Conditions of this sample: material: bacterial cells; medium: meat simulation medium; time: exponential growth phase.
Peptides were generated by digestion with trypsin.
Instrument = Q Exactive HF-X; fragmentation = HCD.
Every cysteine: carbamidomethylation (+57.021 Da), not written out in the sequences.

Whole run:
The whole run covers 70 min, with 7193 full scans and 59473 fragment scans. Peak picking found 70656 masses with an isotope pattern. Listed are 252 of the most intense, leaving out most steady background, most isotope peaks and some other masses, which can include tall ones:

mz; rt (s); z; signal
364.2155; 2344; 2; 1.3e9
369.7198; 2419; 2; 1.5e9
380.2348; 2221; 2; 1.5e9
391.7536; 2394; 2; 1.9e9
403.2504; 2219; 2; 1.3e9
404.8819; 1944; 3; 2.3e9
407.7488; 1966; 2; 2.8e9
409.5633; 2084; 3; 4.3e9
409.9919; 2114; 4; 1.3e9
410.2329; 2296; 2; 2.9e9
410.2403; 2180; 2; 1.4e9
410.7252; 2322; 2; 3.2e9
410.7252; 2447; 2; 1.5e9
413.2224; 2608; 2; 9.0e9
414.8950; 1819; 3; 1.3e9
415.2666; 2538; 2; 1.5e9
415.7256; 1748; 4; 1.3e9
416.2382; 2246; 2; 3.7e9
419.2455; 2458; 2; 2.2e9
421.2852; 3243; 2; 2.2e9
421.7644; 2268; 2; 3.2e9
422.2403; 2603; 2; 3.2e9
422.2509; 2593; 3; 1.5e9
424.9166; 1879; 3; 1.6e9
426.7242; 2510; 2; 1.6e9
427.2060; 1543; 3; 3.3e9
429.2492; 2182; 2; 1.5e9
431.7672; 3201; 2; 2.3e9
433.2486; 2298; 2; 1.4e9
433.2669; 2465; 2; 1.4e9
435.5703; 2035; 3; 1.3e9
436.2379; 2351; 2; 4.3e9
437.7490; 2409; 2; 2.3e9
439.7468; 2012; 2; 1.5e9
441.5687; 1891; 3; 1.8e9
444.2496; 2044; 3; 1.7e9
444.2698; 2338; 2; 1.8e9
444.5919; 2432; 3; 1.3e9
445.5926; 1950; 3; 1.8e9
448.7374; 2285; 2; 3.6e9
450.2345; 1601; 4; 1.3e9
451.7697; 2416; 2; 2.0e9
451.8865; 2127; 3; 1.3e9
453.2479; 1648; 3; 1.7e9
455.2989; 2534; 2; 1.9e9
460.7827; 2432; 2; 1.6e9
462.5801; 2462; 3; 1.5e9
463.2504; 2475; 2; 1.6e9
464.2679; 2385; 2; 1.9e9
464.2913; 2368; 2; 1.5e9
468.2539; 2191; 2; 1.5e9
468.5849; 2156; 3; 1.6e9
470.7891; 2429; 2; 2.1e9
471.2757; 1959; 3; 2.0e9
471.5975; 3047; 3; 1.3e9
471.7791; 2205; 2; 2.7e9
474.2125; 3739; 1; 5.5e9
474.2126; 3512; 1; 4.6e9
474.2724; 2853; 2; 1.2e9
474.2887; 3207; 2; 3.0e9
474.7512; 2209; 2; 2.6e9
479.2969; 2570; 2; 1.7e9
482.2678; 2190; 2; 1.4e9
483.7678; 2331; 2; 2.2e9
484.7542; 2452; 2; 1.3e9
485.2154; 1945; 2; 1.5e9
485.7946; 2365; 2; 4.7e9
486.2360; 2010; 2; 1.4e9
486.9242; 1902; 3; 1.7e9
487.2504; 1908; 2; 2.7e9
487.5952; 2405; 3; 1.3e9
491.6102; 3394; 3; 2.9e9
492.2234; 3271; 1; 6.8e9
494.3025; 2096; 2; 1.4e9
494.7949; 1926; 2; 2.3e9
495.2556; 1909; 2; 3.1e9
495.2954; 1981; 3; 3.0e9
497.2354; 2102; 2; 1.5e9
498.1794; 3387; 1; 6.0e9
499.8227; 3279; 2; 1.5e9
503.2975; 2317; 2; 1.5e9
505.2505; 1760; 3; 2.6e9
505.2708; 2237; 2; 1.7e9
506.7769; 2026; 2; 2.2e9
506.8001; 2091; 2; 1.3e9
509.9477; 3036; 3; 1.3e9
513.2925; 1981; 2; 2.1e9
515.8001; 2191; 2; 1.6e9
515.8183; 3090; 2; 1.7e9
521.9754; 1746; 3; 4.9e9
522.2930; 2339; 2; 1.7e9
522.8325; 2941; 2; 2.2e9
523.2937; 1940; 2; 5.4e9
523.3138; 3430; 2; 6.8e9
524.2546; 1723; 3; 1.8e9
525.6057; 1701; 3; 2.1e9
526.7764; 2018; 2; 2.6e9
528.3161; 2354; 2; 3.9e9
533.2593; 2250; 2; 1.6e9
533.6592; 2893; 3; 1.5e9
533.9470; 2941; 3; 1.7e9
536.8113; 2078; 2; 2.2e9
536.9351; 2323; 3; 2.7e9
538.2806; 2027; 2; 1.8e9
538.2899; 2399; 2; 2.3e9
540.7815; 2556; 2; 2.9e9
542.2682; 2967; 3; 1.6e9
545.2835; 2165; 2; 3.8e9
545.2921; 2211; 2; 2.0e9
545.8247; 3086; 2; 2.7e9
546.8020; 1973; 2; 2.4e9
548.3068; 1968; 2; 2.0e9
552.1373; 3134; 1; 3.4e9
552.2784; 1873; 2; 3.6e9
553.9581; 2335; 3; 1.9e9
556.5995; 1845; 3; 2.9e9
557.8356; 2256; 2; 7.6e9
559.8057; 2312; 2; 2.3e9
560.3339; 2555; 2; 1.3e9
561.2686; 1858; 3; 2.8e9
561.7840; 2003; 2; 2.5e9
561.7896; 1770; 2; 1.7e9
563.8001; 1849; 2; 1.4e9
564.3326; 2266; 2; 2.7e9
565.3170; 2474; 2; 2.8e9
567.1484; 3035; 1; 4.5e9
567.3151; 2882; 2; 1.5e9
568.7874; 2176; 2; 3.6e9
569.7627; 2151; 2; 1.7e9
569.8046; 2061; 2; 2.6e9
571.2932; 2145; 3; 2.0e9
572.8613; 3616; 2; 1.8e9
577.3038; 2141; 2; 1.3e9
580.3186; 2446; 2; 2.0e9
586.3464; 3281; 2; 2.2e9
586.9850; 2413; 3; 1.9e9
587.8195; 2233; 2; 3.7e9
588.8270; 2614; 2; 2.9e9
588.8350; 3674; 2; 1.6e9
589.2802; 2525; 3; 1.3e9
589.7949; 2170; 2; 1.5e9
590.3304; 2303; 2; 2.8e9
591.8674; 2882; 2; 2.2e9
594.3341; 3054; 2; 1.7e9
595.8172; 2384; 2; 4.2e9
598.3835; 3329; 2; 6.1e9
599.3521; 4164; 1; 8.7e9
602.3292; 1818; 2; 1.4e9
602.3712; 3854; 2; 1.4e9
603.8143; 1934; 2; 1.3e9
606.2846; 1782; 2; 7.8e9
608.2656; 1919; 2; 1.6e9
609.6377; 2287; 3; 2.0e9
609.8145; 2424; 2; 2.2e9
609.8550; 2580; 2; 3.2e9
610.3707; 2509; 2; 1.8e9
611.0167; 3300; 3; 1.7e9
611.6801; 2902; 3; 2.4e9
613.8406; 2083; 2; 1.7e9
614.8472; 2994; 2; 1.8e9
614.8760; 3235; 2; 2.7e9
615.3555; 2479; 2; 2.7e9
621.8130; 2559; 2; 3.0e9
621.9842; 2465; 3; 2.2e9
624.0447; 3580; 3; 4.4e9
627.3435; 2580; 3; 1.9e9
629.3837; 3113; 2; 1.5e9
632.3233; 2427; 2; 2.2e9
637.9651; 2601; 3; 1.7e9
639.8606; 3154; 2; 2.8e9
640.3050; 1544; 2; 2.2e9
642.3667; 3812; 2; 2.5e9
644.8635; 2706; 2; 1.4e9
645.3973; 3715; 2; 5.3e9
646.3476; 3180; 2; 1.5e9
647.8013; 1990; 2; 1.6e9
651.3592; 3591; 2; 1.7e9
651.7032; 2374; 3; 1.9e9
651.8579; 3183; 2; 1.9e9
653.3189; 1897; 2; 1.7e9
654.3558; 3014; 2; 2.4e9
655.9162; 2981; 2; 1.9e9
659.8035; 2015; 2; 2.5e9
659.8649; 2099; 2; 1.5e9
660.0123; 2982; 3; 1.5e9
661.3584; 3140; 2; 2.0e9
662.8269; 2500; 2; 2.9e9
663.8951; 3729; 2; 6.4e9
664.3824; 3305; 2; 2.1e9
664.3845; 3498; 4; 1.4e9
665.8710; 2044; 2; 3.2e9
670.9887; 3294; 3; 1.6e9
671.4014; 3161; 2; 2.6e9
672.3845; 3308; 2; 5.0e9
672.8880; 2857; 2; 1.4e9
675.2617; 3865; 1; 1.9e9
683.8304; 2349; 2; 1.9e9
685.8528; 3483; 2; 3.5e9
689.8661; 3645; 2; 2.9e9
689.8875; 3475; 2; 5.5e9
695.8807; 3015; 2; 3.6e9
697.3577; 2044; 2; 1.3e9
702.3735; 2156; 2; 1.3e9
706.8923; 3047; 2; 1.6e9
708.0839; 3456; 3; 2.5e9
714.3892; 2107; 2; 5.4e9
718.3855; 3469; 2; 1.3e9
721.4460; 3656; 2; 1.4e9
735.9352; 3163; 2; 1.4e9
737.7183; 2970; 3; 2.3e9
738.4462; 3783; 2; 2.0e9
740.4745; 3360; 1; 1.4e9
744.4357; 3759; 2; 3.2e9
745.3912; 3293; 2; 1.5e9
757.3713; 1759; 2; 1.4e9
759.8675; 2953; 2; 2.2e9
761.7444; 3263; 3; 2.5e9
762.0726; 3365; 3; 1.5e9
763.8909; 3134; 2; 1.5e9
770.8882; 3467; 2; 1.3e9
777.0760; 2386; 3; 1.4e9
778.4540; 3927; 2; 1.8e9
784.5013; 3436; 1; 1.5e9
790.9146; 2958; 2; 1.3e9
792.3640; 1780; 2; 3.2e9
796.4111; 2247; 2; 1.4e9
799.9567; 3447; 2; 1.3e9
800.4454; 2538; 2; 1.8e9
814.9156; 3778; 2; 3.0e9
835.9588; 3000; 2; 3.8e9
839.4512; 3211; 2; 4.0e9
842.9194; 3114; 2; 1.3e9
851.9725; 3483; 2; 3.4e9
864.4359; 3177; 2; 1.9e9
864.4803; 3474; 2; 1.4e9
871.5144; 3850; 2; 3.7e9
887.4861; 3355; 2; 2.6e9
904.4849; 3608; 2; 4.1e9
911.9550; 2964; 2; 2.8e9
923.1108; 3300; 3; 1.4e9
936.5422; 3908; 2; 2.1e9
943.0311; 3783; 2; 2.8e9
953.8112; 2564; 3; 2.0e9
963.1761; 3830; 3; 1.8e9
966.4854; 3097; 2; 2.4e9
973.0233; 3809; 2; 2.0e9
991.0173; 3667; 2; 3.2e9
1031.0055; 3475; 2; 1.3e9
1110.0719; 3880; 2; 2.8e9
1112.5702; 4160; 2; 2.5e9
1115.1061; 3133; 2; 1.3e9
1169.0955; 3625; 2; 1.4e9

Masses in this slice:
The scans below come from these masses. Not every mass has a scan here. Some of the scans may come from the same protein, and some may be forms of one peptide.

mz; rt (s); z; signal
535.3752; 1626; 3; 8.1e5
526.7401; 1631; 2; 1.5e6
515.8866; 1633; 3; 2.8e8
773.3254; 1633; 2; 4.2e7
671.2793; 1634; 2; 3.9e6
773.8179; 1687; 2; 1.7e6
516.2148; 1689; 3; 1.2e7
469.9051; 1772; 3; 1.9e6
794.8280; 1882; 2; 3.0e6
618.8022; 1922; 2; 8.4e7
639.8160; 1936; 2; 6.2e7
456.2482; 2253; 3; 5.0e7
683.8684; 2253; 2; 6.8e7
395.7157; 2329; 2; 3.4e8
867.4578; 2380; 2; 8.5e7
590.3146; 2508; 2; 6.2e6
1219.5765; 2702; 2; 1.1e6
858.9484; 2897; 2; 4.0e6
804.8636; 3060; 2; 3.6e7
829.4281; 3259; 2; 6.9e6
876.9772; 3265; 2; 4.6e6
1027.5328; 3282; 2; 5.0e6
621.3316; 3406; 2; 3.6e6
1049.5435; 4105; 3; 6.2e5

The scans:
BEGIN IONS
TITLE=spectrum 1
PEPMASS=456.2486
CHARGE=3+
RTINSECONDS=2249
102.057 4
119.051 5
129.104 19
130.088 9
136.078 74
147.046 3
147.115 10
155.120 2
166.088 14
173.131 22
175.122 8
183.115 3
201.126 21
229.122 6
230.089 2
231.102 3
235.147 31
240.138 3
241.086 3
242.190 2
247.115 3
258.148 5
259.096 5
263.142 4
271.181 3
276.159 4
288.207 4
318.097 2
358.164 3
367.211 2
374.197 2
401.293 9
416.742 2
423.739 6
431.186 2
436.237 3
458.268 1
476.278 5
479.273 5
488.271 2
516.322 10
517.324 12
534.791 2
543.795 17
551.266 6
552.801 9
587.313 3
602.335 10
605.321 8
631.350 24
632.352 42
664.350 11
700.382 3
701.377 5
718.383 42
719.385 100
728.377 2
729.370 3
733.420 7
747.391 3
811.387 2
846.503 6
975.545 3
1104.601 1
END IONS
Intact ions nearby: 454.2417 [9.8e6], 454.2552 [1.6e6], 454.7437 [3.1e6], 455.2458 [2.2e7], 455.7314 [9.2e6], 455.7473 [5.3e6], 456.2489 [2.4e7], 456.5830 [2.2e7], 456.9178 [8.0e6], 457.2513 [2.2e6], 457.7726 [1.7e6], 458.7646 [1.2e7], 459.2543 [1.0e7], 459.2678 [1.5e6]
Ion assignments: y1 +K (147.115), y2 +E (276.159), y4 +SL (476.278), y5 +E (605.321), y6 +K (733.420), y6++ (367.211), y7 +L (846.503), y8 +E (975.545), y9 +E (1104.601), y9++ (552.801), y10++ +V (602.335), b2 +YV (263.142), y1-H2O (129.104), y1-NH3 (130.088), y2-H2O (258.148), y4-H2O (458.268), y5-H2O (587.313), y8-H2O++ (479.273), y9-H2O++ (543.795), a2 (235.147), int. VEE (358.164), imm(E) (102.057), imm(Y) (136.078)
Sequence: YVEELKESLEK (prob. 99%)

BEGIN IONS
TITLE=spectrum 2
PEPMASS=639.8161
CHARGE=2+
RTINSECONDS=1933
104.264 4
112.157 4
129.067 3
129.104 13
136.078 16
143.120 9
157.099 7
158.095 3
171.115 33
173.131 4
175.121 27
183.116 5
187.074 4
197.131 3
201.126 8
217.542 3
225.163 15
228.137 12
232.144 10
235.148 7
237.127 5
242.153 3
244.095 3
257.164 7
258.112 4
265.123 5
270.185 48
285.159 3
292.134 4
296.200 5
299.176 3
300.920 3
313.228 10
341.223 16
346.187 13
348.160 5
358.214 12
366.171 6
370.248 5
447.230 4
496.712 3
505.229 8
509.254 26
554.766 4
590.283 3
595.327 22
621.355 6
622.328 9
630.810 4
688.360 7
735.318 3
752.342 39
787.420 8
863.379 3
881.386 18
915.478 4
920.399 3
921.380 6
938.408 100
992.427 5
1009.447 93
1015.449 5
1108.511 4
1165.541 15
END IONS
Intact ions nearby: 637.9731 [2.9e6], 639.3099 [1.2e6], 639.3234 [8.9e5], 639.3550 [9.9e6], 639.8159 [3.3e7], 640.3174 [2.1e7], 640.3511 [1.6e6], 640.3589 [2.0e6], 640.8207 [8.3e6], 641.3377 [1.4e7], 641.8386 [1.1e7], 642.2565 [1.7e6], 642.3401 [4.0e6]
Ion assignments: y1 +R (175.121), y2 +G (232.144), y3 +N (346.187), y4 +Y (509.254), y6 +NE (752.342), y7 +E (881.386), y8 +G (938.408), y9 +A (1009.447), y9++ (505.229), y10 +V (1108.511), y10++ (554.766), y11 +G (1165.541), b2 +LG (171.115), b3 +V (270.185), b4 +A (341.223), y1-NH3 (158.095), y6-NH3 (735.318), y7-H2O (863.379), y8-H2O (920.399), y8-NH3 (921.380), y9-NH3 (992.427), y9-NH3++ (496.712), a2 (143.120), a4 (313.228), precursor-H2O++ (630.810), int. AG (129.067), int. GV-CO (129.104), int. GV (157.099), int. GE (187.074), int. GVA (228.137), int. EN (244.095), int. AGE (258.112), int. GVAG (285.159), imm(Y) (136.078)
Sequence: LGVAGENEYNGR (prob. 99%)

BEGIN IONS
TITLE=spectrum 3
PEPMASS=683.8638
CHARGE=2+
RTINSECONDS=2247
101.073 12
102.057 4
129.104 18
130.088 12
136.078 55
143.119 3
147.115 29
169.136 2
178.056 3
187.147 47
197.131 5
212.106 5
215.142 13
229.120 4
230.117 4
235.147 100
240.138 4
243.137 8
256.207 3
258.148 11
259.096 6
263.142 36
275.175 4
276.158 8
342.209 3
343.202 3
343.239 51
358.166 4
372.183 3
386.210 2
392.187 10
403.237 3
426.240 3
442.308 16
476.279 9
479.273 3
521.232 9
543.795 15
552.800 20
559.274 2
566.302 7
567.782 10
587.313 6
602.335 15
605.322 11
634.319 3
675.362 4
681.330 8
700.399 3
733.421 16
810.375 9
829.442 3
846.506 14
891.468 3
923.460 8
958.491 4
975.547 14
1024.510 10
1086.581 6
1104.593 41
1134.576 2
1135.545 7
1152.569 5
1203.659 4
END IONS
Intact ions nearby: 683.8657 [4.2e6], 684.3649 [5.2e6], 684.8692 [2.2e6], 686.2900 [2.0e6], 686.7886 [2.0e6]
Same neutral mass as scan 1, in a different charge state and at about the same time. Shared peaks include that scan's y4, y5, y6, y7, y8, y9, y9++ and y10++.
Ion assignments: y1 +K (147.115), y2 +E (276.158), y4 +SL (476.279), y5 +E (605.322), y6 +K (733.421), y7 +L (846.506), y8 +E (975.547), y9 +E (1104.593), y9++ (552.800), y10 +V (1203.659), y10++ (602.335), b2 +YV (263.142), b3 +E (392.187), b4 +E (521.232), b5 +L (634.319), y1-H2O (129.104), y1-NH3 (130.088), y2-H2O (258.148), y5-H2O (587.313), y8-H2O++ (479.273), y9-H2O (1086.581), y9-H2O++ (543.795), a2 (235.147), int. EL-CO (215.142), int. VE (229.120), int. EL (243.137), int. EE (259.096), int. VEE (358.166), int. EEL (372.183), imm(E) (102.057), imm(Y) (136.078)
Sequence: YVEELKESLEK (prob. 90%)

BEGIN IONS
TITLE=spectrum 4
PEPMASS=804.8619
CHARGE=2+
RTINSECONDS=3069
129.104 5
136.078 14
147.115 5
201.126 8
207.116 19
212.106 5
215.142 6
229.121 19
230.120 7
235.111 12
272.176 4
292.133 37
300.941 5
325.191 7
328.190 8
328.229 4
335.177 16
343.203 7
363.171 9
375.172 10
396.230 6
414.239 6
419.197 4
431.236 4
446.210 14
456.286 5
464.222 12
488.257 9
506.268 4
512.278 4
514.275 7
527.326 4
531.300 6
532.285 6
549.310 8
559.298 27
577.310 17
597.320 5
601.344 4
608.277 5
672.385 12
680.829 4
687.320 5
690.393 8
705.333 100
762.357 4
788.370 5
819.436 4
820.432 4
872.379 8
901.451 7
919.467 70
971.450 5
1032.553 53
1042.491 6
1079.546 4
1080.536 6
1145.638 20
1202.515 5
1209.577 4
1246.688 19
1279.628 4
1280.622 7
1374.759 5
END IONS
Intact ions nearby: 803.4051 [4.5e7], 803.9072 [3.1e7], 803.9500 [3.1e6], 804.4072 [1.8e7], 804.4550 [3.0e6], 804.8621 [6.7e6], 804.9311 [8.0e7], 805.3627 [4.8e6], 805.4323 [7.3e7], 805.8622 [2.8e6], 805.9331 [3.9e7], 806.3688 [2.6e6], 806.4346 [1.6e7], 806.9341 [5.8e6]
Ion assignments: y5 (597.320), y7 +CD (872.379), y8 +V (971.450), y9 +A (1042.491), y10 +C (1202.515), a2 (129.104), imm(Y) (136.078)
Sequence: GVSYCAVCDGAFFR (prob. 90%)
Apparently also in the isolation window: AYGATLILTPGSEGMK (2+, m/z 804.93): y1 (147.115), b2 (235.111), b3 (292.133), y3 (335.177), b4 (363.171), b5 (464.222), y6 (608.277), b7 (690.393), y7 (705.333), y9 (919.467), y10 (1032.553), b12 (1145.638), y12 (1246.688)

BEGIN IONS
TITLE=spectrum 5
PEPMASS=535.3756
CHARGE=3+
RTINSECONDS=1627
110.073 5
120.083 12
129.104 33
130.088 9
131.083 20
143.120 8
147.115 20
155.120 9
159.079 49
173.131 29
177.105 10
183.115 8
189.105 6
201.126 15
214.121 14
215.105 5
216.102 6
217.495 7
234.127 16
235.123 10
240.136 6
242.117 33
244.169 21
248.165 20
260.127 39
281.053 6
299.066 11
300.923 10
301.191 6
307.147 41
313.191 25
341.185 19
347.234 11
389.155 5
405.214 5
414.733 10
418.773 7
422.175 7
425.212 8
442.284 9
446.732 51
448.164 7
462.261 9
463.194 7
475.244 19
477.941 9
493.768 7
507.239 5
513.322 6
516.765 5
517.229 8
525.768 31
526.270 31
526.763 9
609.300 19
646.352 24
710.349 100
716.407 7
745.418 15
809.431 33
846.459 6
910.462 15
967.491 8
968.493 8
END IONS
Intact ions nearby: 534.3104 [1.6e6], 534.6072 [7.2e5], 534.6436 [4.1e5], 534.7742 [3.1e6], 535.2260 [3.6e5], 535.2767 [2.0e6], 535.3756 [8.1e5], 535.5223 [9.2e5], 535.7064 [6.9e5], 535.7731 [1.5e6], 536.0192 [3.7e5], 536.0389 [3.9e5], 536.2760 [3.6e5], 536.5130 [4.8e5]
Ion assignments: no assignments
Sequence: unidentified

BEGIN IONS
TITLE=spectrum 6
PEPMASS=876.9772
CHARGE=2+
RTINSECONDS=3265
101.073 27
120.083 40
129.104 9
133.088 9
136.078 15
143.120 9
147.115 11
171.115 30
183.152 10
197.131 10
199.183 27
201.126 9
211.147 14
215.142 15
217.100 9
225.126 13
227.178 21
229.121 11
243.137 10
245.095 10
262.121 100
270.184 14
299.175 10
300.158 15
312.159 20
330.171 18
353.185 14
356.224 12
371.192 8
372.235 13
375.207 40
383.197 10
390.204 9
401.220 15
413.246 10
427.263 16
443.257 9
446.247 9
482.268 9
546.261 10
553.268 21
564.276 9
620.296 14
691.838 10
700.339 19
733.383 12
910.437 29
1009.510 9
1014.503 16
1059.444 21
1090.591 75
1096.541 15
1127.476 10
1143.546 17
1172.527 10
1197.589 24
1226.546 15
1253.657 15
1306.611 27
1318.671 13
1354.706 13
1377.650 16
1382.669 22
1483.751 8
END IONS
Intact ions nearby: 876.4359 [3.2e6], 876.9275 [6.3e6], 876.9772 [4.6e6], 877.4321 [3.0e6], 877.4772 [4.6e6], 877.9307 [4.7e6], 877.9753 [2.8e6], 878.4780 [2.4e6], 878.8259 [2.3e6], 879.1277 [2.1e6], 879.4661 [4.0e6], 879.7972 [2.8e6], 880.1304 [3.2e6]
Ion assignments: y1 +K (147.115), y5 (620.296), y6 +L (733.383), y9 +PFI (1090.591), y10 +Y (1253.657), y11 +T (1354.706), y12 +E (1483.751), b2 +VA (171.115), b3 +V (270.184), y1-H2O (129.104), b5-H2O (482.268), a2 (143.120), int. AVE (300.158), int. VET-H2O (312.159), int. VET (330.171), int. ILSE (443.257), imm(Q) (101.073), imm(F) (120.083), imm(Y) (136.078)
Sequence: VAVETYPFILSEEQK (prob. 90%)
Apparently also in the isolation window: FNLAYETNVFYQDK (2+, m/z 876.43): b2 (262.121), b3 (375.207), y3 (390.204), b4 (446.247), y4 (553.268), y5 (700.339), y8 (1014.503), y9 (1143.546), y10 (1306.611), y11 (1377.650)

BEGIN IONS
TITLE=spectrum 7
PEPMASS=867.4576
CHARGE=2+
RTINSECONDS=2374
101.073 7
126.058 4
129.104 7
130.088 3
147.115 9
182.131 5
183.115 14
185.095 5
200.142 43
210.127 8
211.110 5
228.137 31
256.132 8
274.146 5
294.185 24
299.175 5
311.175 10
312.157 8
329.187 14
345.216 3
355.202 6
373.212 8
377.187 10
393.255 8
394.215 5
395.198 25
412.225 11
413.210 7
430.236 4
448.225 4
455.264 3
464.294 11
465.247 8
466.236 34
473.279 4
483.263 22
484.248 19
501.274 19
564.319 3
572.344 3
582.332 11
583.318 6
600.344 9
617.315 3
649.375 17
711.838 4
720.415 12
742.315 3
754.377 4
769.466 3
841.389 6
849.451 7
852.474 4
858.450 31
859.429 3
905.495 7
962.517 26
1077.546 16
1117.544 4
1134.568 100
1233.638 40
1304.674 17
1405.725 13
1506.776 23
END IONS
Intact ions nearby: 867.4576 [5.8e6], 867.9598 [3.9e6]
Ion assignments: y1 +K (147.115), y2 +F (294.185), y3 +V (393.255), y4 +A (464.294), y6 +GQ (649.375), y7 +A (720.415), y9 +GQ (905.495), y10 +G (962.517), y11 +D (1077.546), y12 +G (1134.568), y13 +V (1233.638), y14 +A (1304.674), y15 +T (1405.725), y16 +T (1506.776), b2 +QV (228.137), b3 +T (329.187), b4 +T (430.236), b5 +A (501.274), b6 +V (600.344), y1-H2O (129.104), y1-NH3 (130.088), y12-NH3 (1117.544), b2-H2O (210.127), b2-NH3 (211.110), b3-H2O (311.175), b3-NH3 (312.157), b4-H2O (412.225), b4-NH3 (413.210), b5-H2O (483.263), b5-NH3 (484.248), b6-H2O (582.332), b6-NH3 (583.318), b8-H2O (754.377), a1 (101.073), a2 (200.142), a5 (473.279), a6 (572.344), precursor-H2O++ (858.450), int. TTA-H2O (256.132), int. TTA (274.146), int. QAV (299.175), int. VTTA (373.212)
Sequence: QVTTAVGDGGQAGQAVFK (prob. 99%)

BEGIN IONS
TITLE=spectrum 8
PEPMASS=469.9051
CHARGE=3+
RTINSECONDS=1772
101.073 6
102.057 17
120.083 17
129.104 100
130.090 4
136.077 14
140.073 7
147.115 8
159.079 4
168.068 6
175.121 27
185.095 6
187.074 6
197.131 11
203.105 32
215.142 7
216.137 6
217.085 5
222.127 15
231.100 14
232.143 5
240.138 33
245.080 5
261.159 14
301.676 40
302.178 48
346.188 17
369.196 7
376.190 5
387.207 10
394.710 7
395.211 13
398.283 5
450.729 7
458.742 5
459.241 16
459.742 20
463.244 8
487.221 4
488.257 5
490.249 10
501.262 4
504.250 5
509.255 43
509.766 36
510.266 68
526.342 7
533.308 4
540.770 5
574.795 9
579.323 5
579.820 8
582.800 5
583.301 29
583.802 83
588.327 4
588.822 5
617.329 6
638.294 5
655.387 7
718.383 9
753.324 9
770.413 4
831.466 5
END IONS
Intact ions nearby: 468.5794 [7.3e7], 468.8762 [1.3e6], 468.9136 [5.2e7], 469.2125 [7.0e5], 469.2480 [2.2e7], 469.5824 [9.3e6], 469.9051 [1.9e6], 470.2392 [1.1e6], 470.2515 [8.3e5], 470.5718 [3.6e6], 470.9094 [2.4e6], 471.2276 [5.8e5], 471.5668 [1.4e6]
Against scan 2, the neutral mass is about 129.08 Da heavier. Shared peaks include scan 2's y1, y2, y3 and y4.
Ion assignments: y1 +R (175.121), y2 +G (232.143), y3 +N (346.188), y4 +Y (509.255), y5 +E (638.294), y6 +N[Deamidated] (753.324), b4 (398.283), b6 +AG (526.342), b7 +E (655.387), b8 +N[Deamidated] (770.413), imm(E) (102.057), imm(Y) (136.077)
Sequence: KLGVAGEN[Deamidated]EYNGR (prob. 90%)

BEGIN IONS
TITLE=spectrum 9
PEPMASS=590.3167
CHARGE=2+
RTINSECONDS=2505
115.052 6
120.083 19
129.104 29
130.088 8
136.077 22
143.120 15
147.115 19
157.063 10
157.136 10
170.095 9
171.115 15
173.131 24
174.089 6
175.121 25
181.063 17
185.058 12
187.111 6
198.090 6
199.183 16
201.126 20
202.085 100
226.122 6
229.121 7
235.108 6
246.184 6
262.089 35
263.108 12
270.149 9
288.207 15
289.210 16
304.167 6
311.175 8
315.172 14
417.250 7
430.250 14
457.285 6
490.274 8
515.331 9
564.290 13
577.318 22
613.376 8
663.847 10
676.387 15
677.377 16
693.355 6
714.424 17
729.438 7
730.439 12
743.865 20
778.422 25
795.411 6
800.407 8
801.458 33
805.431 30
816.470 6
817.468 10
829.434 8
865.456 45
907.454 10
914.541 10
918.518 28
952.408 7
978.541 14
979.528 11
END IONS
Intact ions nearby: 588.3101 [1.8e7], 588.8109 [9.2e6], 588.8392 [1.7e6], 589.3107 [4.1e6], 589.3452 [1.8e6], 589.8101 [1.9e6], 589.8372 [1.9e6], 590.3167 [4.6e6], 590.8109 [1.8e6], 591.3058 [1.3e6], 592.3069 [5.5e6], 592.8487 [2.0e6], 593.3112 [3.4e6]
Ion assignments: y1 +R (175.121), y2 +E (304.167), y3 +L (417.250), y4 +M[Oxidation] (564.290), y5 +L (677.377), y6 +T (778.422), y7 +S (865.456), y8 +L (978.541), b2 +SN (202.085), b3 +L (315.172), y5-CH4SO (613.376), y6-CH4SO (714.424), y7-CH4SO (801.458), y8-CH4SO (914.541), b2-NH3 (185.058), a2 (174.089)
Sequence: SNLSTLM[Oxidation]LER (prob. 99%)

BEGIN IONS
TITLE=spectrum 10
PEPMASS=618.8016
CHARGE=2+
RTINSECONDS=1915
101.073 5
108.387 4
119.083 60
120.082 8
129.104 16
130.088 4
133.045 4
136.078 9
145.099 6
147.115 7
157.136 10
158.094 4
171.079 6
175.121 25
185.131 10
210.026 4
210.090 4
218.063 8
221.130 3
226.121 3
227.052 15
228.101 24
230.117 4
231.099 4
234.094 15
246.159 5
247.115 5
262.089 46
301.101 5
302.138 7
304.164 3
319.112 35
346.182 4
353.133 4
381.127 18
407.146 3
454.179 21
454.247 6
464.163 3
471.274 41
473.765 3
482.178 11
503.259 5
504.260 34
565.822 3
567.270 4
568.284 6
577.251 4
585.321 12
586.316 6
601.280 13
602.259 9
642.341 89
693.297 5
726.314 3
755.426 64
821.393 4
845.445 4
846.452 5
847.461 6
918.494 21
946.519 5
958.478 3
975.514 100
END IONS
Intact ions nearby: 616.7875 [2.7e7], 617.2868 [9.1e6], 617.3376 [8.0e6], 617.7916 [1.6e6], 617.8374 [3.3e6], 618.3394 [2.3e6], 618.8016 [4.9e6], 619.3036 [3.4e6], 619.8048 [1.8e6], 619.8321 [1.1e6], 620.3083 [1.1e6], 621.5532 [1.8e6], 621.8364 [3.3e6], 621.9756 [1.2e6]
Ion assignments: y1 +R (175.121), y2 +A (246.159), y4 +PQ (471.274), y5 +N (585.321), y6 +G (642.341), y7 +L (755.426), y8 +Y (918.494), y9 +G (975.514), b2 +TC (262.089), b3 +G (319.112), b4 +Y (482.178), y1-NH3 (158.094), y4-NH3 (454.247), b3-H2O (301.101), b4-H2O (464.163), b5-H2O (577.251), a2 (234.094), a4 (454.179), int. CG (218.063), int. PQ (226.121), int. CGY (381.127), imm(Q) (101.073), imm(C(cam)) (133.045), imm(Y) (136.078)
Sequence: TCGYLGNPQAR (prob. 99%)

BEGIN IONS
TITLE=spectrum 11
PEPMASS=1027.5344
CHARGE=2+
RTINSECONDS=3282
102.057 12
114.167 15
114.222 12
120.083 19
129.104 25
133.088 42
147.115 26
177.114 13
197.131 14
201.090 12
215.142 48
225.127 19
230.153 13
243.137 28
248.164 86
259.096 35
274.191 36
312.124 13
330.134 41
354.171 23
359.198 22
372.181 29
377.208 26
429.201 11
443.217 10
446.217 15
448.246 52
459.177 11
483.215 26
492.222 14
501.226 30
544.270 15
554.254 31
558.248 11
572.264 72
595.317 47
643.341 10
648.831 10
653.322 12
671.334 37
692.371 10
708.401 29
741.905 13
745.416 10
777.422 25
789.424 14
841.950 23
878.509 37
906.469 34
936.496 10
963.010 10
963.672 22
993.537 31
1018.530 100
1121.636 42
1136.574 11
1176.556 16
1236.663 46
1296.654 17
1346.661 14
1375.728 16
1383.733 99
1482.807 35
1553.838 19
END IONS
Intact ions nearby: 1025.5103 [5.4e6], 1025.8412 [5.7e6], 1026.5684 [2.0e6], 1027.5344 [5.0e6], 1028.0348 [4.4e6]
Ion assignments: y1 +K (147.115), y2 +T (248.164), y3 +E (377.208), y4 +A (448.246), y5 +F (595.317), y6 +L (708.401), y8 +GL (878.509), y9 +D (993.537), y10 +K (1121.636), y11 +D (1236.663), y12 +F (1383.733), y12++ (692.371), y13 +V (1482.807), y13++ (741.905), y14 +A (1553.838), y14++ (777.422), y15++ +E (841.950), y16++ +E (906.469), y17++ +I (963.010), b2 +EI (243.137), b3 +E (372.181), b4 +E (501.226), b5 +A (572.264), b6 +V (671.334), b10 (1176.556), b12 +GL (1346.661), y1-H2O (129.104), y2-H2O (230.153), y3-H2O (359.198), b2-H2O (225.127), b3-H2O (354.171), b4-H2O (483.215), b5-H2O (554.254), b6-H2O (653.322), a1 (102.057), a2 (215.142), a5 (544.270), a6 (643.341), precursor-H2O++ (1018.530), int. EA (201.090), int. EE (259.096), int. EEA-H2O (312.124), int. EEA (330.134), int. EEAV (429.201), int. IEEA (443.217), imm(F) (120.083)
Sequence: EIEEAVFDKDGLLFAETK (prob. 99%)

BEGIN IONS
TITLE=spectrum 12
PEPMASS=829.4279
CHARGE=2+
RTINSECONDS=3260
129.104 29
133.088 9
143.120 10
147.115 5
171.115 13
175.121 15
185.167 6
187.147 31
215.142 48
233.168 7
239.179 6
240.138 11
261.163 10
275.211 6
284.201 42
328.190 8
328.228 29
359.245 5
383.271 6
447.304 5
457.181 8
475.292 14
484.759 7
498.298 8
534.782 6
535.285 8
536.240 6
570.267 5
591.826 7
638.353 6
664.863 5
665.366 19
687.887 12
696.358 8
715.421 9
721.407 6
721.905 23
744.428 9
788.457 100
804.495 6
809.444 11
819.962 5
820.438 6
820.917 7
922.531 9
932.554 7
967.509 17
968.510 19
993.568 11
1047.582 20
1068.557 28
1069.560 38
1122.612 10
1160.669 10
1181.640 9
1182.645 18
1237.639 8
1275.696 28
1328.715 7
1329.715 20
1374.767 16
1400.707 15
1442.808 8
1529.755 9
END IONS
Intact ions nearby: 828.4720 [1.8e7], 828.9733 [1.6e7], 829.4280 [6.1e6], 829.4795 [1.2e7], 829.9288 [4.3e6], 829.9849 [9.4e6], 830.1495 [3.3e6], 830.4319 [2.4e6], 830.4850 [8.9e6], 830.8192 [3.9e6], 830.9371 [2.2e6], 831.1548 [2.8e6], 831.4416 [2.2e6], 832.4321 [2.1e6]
Ion assignments: y1 +R (175.121), y5 (696.358), y6 +L (809.444), y7 +L (922.531), y8 +A (993.568), y9 +E (1122.612), y10 +D (1237.639), y11 +Y (1400.707), y12 +E (1529.755), b4 (536.240), b2-H2O (240.138), precursor-NH3++ (820.917)
Sequence: KEYDEALLNLMYR (prob. 90%)
Apparently also in the isolation window: GIIVDIDQTVESIKK (2+, m/z 829.48): y1 (147.115), b2 (171.115), y2 (275.211), b3 (284.201), b4 (383.271), b5 (498.298), y7 (804.495), y8 (932.554), y9 (1047.582), y10 (1160.669), y11 (1275.696), y12 (1374.767)

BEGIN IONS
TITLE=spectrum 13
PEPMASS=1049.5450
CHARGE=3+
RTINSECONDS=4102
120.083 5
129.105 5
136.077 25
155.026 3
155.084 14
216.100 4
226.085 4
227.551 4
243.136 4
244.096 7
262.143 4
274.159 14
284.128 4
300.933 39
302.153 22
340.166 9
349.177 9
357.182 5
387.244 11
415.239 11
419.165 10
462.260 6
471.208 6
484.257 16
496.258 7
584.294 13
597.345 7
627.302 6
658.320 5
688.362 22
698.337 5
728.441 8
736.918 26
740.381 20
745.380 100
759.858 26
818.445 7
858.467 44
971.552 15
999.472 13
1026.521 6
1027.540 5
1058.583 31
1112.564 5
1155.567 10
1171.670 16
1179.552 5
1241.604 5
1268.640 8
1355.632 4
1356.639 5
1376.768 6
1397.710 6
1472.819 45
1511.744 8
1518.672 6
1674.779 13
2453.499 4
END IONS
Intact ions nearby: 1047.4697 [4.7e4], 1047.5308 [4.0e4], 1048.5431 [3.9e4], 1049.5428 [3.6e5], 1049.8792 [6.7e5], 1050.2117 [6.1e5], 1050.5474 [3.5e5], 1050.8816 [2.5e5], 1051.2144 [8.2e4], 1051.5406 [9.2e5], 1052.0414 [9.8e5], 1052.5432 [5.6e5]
Ion assignments: y2 +DK (262.143), y3 +S (349.177), y4 +L (462.260), y6 +PE (688.362), y7 +G (745.380), y8 +L (858.467), y9 +I (971.552), y10 +S (1058.583), y11 +L (1171.670), y14 +PGF (1472.819), y14++ (736.918), y15++ +Y (818.445), b6 (496.258), b7 +M (627.302), b8 +I (740.381), b11 +NTA (1026.521), b12 +E (1155.567), b13 +I (1268.640), b14 +E (1397.710), b15 +N (1511.744), b16 +Y (1674.779), a2 (129.105), int. PG (155.084), int. NT (216.100), int. EN-H2O (226.085), int. EI (243.136), int. EN (244.096), int. GPE (284.128), int. PGF (302.153), int. PGGQ (340.166), int. IEN (357.182), int. PGFL (415.239), int. PGGQM (471.208), int. PGGQMI (584.294), imm(F) (120.083), imm(Y) (136.077)
Sequence: GVPGGQMINTAEIENYPGFLSILGPELSDK (prob. 99%)

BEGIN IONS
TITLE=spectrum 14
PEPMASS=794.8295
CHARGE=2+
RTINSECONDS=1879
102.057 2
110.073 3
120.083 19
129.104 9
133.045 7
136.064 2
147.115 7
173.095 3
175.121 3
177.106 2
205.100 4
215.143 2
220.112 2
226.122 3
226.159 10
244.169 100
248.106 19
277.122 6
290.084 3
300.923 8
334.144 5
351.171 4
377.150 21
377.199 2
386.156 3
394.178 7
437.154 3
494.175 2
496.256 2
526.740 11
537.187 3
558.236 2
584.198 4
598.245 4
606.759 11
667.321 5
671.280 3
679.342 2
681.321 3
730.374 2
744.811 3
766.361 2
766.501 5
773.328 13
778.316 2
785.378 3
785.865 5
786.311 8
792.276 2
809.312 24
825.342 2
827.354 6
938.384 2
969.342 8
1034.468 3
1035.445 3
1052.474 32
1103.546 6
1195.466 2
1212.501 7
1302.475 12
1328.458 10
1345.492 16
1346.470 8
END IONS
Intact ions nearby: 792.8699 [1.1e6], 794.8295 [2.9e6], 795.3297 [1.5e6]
Ion assignments: y1 +K (147.115), y2 +P (244.169), y4 +HD (496.256), y6 +GN (667.321), y7 +C (827.354), y9 +PQ (1052.474), y9++ (526.740), y10 +C (1212.501), y10++ (606.759), y11++ +E (671.280), y12++ +F (744.811), b2 +[Carbamyl]-GF (248.106), b3 +E (377.150), b4 +C (537.187), b11 (1345.492), y1-H2O (129.104), y2-H2O (226.159), y8-NH3 (938.384), y9-H2O (1034.468), y9-NH3 (1035.445), y10-NH3 (1195.466), y10-NH3++ (598.245), b11-NH3 (1328.458), a2 (220.112), precursor-NH3++ (786.311), int. PQ (226.122), int. FE (277.122), int. EC (290.084), int. CPQ (386.156), int. FEC (437.154), imm(E) (102.057), imm(H) (110.073), imm(F) (120.083), imm(C(cam)) (133.045)
Sequence: [Carbamyl]-GFECPQCGNHDPK (prob. 90%)

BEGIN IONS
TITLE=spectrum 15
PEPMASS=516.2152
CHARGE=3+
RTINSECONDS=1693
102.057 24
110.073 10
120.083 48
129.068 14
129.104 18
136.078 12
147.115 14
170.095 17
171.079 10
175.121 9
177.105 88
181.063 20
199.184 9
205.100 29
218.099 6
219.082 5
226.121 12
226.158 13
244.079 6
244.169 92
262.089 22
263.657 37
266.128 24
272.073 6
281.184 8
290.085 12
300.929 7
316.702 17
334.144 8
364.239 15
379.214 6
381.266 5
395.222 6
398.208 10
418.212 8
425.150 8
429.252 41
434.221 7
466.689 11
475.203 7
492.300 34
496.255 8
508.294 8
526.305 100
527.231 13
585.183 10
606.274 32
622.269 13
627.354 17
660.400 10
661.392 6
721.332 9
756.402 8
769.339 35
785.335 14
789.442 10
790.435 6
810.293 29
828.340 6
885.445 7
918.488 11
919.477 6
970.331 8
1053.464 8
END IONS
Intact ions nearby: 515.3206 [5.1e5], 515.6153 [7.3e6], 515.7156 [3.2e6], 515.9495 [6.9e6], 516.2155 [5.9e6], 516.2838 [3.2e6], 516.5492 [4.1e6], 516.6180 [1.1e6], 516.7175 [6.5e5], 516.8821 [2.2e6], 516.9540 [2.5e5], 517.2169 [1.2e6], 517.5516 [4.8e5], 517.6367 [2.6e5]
Relative to scan 14, this peptide measures about 42.02 Da lighter. Shared peaks include that scan's y1, y2 and y4.
Ion assignments: y1 +K (147.115), y2 +P (244.169), y4 +HD (496.255), y7 +CGN[Deamidated] (828.340), y9 +PQ (1053.464), y9++ (527.231), b2 +GF (205.100), b3 +E (334.144), y1-H2O (129.104), y2-H2O (226.158), a2 (177.105), int. GN[Deamidated]HD (425.150), imm(E) (102.057), imm(H) (110.073), imm(F) (120.083)
Sequence: GFECPQCGN[Deamidated]HDPK (prob. 95%)

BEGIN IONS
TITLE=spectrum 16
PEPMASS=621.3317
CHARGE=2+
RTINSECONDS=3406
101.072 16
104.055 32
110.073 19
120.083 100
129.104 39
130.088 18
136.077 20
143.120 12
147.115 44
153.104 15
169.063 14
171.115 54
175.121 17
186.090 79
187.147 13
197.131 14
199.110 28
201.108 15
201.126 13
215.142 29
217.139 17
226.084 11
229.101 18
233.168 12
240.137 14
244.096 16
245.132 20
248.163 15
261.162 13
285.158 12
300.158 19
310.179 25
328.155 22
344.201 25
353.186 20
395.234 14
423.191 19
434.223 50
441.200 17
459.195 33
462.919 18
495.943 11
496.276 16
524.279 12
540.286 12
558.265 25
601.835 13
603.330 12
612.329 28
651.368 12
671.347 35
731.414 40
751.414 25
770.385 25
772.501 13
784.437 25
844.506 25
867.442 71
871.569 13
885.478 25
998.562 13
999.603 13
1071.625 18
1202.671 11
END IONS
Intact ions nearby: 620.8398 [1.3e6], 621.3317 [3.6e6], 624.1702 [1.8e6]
Ion assignments: y1 +K (147.115), y2 +T (248.163), y3 +F (395.234), y4 +E (524.279), y5 +F (671.347), y6 +L (784.437), y7 +T (885.478), y8 +L (998.562), b2 +QD (244.096), y1-H2O (129.104), y1-NH3 (130.088), b2-H2O (226.084), b4-NH3 (441.200), a1 (101.072), precursor-H2O++ (612.329), imm(F) (120.083)
Sequence: QDLTLFEFTK (prob. 99%)

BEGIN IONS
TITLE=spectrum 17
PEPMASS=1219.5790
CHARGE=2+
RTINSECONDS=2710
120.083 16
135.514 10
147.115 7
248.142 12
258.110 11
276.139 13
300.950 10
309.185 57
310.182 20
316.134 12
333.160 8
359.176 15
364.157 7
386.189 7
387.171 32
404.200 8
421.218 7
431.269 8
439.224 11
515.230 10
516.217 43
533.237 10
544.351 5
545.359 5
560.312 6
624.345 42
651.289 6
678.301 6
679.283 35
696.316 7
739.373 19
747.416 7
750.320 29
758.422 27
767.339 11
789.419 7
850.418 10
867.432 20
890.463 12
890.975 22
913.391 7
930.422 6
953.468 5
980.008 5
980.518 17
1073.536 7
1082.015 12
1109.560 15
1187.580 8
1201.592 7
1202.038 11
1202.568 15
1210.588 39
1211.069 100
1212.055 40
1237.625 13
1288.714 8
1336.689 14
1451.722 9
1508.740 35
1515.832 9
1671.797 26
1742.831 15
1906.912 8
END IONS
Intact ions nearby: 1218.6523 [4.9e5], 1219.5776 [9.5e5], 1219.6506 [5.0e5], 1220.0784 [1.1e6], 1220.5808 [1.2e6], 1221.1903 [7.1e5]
Ion assignments: y1 +K (147.115), y2 +Y (310.182), y3 +E (439.224), y5 +GK (624.345), y6 +D (739.373), y7 +Q (867.432), y8 +I (980.518), y9 +E (1109.560), y10 +Q (1237.625), y11 +V (1336.689), y12 +D (1451.722), y13 +G (1508.740), y14 +Y (1671.797), y15 +A (1742.831), y16++ +Y (953.468), y19++ +GAE (1082.015), b2 +QF (276.139), b3 +G (333.160), b4 +A (404.200), b5 +E (533.237), b6 +Y (696.316), b7 +A (767.339), b8 +Y (930.422), y3-H2O (421.218), y7-NH3 (850.418), b3-NH3 (316.134), b4-H2O (386.189), b4-NH3 (387.171), b5-H2O (515.230), b5-NH3 (516.217), b6-H2O (678.301), b6-NH3 (679.283), b7-NH3 (750.320), b8-NH3 (913.391), a2 (248.142), precursor-H2O++ (1210.588), precursor-NH3++ (1211.069), int. QE (258.110), int. AEY (364.157), imm(F) (120.083)
Sequence: QFGAEYAYGDVQEIQDGKEYK (prob. 99%)

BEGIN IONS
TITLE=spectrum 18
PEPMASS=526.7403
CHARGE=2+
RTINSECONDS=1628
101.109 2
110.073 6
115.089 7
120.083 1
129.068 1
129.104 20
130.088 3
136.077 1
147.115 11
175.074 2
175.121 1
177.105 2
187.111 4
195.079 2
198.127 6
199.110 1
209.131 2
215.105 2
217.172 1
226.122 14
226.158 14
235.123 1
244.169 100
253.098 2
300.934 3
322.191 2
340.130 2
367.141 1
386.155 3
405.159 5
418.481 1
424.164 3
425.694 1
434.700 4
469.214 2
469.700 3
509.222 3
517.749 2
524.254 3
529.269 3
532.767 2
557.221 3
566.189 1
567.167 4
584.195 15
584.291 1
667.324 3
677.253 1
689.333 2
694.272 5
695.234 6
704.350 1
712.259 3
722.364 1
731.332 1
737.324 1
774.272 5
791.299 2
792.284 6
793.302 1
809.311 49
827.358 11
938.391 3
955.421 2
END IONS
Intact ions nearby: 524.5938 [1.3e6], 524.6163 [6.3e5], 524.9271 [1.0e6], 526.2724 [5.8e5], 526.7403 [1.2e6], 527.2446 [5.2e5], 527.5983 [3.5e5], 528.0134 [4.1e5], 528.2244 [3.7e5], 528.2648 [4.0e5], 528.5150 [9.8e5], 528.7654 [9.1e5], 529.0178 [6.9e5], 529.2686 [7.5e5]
Against scan 14, the neutral mass is about 536.18 Da lighter. Shared peaks include scan 14's y1, y2, y6 and y7. Moved by the same mass: scan 14's b11 to 809.311 (b7 here).
Ion assignments: y1 +K (147.115), y2 +P (244.169), y6 (667.324), y7 +C (827.358), y8 +Q (955.421), b2 +PQ (226.122), b3 +C (386.155), b5 +GN (557.221), b7 +HD (809.311), b7++ (405.159), y1-H2O (129.104), y1-NH3 (130.088), y2-H2O (226.158), y8-NH3 (938.391), y8-NH3++ (469.700), b6-NH3 (677.253), b7-H2O (791.299), b7-NH3 (792.284), a2 (198.127), int. HD (253.098), int. NHD (367.141), int. GNHD (424.164), imm(K) (101.109), imm(H) (110.073)
Sequence: PQCGNHDPK (prob. 99%)

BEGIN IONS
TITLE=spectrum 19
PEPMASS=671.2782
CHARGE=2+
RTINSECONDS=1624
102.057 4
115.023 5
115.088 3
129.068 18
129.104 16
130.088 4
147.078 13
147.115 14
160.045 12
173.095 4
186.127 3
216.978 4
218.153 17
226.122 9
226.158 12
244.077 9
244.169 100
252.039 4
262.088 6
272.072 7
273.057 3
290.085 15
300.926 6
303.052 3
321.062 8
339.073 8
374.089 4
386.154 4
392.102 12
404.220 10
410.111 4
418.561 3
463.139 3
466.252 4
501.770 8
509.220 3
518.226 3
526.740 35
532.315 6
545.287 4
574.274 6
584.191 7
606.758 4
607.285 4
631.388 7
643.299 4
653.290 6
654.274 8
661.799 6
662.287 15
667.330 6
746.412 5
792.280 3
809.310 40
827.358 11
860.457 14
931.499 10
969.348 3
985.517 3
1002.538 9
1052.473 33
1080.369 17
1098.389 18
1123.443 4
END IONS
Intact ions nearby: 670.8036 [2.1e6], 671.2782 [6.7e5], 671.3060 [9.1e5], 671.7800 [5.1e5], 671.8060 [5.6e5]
Compared with scan 18, this peptide measures about 289.08 Da heavier. The peaks in common include scan 18's y1, y2, y6 and y7. Moved by the same mass: scan 18's b7 to 1098.389 (b9 here).
Ion assignments: y1 +K (147.115), y2 +P (244.169), y6 (667.330), y7 +C (827.358), y9 +PQ (1052.473), y9++ (526.740), y10++ +C (606.758), b2 +EC (290.085), b9 (1098.389), y1-H2O (129.104), y1-NH3 (130.088), y2-H2O (226.158), y9-NH3++ (518.226), b2-H2O (272.072), b9-H2O (1080.369), a1 (102.057), a2 (262.088), int. PQ (226.122), int. CPQ (386.154)
Sequence: ECPQCGNHDPK (prob. 99%)

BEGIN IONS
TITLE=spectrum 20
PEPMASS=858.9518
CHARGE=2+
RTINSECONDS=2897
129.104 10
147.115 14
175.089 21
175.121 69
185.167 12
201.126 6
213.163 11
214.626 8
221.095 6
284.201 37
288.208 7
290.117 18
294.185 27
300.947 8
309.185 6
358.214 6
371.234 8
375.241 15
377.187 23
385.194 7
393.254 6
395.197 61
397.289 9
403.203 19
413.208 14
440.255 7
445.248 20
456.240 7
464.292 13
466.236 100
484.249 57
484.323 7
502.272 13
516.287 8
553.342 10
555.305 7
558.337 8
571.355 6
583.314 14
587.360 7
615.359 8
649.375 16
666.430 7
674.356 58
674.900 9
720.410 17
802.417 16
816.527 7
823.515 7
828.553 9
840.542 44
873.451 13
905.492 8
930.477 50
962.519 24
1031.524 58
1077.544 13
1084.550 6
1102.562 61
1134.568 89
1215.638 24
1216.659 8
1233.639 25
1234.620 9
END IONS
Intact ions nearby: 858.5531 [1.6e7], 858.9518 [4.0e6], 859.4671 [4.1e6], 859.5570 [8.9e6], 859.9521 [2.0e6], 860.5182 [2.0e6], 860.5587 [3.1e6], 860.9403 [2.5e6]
Relative to scan 7, this peptide measures about 17.01 Da lighter. Shared peaks include scan 7's y4, y6, y7, y9, y10, y11, y12 and y13.
Ion assignments: y1 +K (147.115), y2 +F (294.185), y3 +V (393.254), y4 +A (464.292), y6 +GQ (649.375), y7 +A (720.410), y9 +GQ (905.492), y10 +G (962.519), y11 +D (1077.544), y12 +G (1134.568), y13 +V (1233.639), b4 (413.208), b5 +A (484.249), b6 +V (583.314), y1-H2O (129.104), y3-H2O (375.241), y13-H2O (1215.638), b4-H2O (395.197), b5-H2O (466.236)
Sequence: [Gln->pyro-Glu]-QVTTAVGDGGQAGQAVFK (prob. 90%)

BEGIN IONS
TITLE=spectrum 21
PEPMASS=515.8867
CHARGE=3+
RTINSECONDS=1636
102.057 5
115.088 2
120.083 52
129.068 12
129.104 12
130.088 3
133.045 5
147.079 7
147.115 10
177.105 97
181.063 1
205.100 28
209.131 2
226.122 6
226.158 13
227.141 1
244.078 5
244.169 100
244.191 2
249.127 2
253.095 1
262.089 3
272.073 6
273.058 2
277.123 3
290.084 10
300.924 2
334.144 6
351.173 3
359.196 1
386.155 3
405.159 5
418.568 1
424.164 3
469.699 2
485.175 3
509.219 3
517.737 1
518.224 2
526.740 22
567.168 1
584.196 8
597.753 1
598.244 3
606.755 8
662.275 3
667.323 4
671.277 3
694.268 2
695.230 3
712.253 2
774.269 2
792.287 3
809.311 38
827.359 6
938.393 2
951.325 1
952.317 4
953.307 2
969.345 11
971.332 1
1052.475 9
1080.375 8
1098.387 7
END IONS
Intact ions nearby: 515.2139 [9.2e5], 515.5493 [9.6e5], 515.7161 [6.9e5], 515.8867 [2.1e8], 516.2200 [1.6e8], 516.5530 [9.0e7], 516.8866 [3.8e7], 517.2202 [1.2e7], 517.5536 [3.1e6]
Relative to scan 15, this peptide measures about 0.99 Da lighter. The peaks in common include that scan's b2, b3, y1 and y2. Shifted by that mass, divided by the ion's charge: that scan's y7 to 827.359, y9 to 1052.475, y9++ to 526.740.
Ion assignments: y1 +K (147.115), y2 +P (244.169), y3 +D (359.196), y6 +GNH (667.323), y7 +C (827.359), y9 +PQ (1052.475), y9++ (526.740), y10++ +C (606.755), y11++ +E (671.277), b2 +GF (205.100), b3 +E (334.144), y1-H2O (129.104), y1-NH3 (130.088), y2-H2O (226.158), y2-NH3 (227.141), y8-NH3 (938.393), y8-NH3++ (469.699), y9-H2O++ (517.737), y9-NH3++ (518.224), y10-H2O++ (597.753), y10-NH3++ (598.244), y11-H2O++ (662.275), a2 (177.105), int. PQ (226.122), int. FE-CO (249.127), int. HD (253.095), int. EC-CO (262.089), int. EC-H2O (272.073), int. FE (277.123), int. EC (290.084), int. CPQ (386.155), int. GNHD (424.164), imm(E) (102.057), imm(F) (120.083), imm(C(cam)) (133.045)
Sequence: GFECPQCGNHDPK (prob. 99%)

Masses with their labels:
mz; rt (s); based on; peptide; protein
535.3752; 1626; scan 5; unassigned; -
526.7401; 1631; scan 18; PQCGNHDPK; Anaerobic ribonucleoside-triphosphate reductase (A0A7Z8CYQ0)
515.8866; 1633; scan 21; GFECPQCGNHDPK; Anaerobic ribonucleoside-triphosphate reductase (A0A7Z8CYQ0)
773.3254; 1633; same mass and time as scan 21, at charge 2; GFECPQCGNHDPK; Anaerobic ribonucleoside-triphosphate reductase (A0A7Z8CYQ0)
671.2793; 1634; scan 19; ECPQCGNHDPK; Anaerobic ribonucleoside-triphosphate reductase (A0A7Z8CYQ0)
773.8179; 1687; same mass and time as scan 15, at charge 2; GFECPQCGN[Deamidated]HDPK; Anaerobic ribonucleoside-triphosphate reductase (A0A7Z8CYQ0)
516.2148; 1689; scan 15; GFECPQCGN[Deamidated]HDPK; Anaerobic ribonucleoside-triphosphate reductase (A0A7Z8CYQ0)
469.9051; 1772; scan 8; KLGVAGEN[Deamidated]EYNGR; trxB
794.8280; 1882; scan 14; [Carbamyl]-GFECPQCGNHDPK; Anaerobic ribonucleoside-triphosphate reductase (A0A7Z8CYQ0)
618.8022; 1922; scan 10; TCGYLGNPQAR; Anaerobic ribonucleoside-triphosphate reductase (A0A7Z8CYQ0)
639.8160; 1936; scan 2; LGVAGENEYNGR; trxB
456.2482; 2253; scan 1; YVEELKESLEK; trxB
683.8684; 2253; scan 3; YVEELKESLEK; trxB
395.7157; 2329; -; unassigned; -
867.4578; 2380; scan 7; QVTTAVGDGGQAGQAVFK; trxB
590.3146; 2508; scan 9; SNLSTLM[Oxidation]LER; trxB
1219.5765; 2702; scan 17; QFGAEYAYGDVQEIQDGKEYK; trxB
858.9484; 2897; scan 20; [Gln->pyro-Glu]-QVTTAVGDGGQAGQAVFK; trxB
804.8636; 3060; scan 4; GVSYCAVCDGAFFR; trxB
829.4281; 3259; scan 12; KEYDEALLNLMYR; DUF2508 domain-containing protein (A0A2R8A3C0)
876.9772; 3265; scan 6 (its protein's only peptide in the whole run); VAVETYPFILSEEQK; GGDEF domain-containing protein (A0A7Z8CX39) (rests on one peptide)
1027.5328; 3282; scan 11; EIEEAVFDKDGLLFAETK; DUF2508 domain-containing protein (A0A2R8A3C0)
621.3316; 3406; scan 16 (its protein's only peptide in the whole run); QDLTLFEFTK; Glycoside hydrolase family 13 protein (A0AAW8RD57) (rests on one peptide)
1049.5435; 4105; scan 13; GVPGGQMINTAEIENYPGFLSILGPELSDK; trxB

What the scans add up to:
- Scans 1, 2, 3, 4, 7, 8, 9, 13, 17 and 20: 8 peptides of Thioredoxin reductase (trxB, A0A2R7ZY51). These scans cover residues 29-68, 75-95, 119-145 and 287-315 of its 315 residues.
- Scans 10, 14, 15, 18, 19 and 21: 4 peptides of Anaerobic ribonucleoside-triphosphate reductase (CKN69_08255, A0A7Z8CYQ0). These scans cover residues 682-694 and 702-712 of its 730 residues.
- Scans 11 and 12: 2 peptides of DUF2508 domain-containing protein (CKN69_07395, A0A2R8A3C0). These scans cover residues 13-25 and 35-52 of its 76 residues.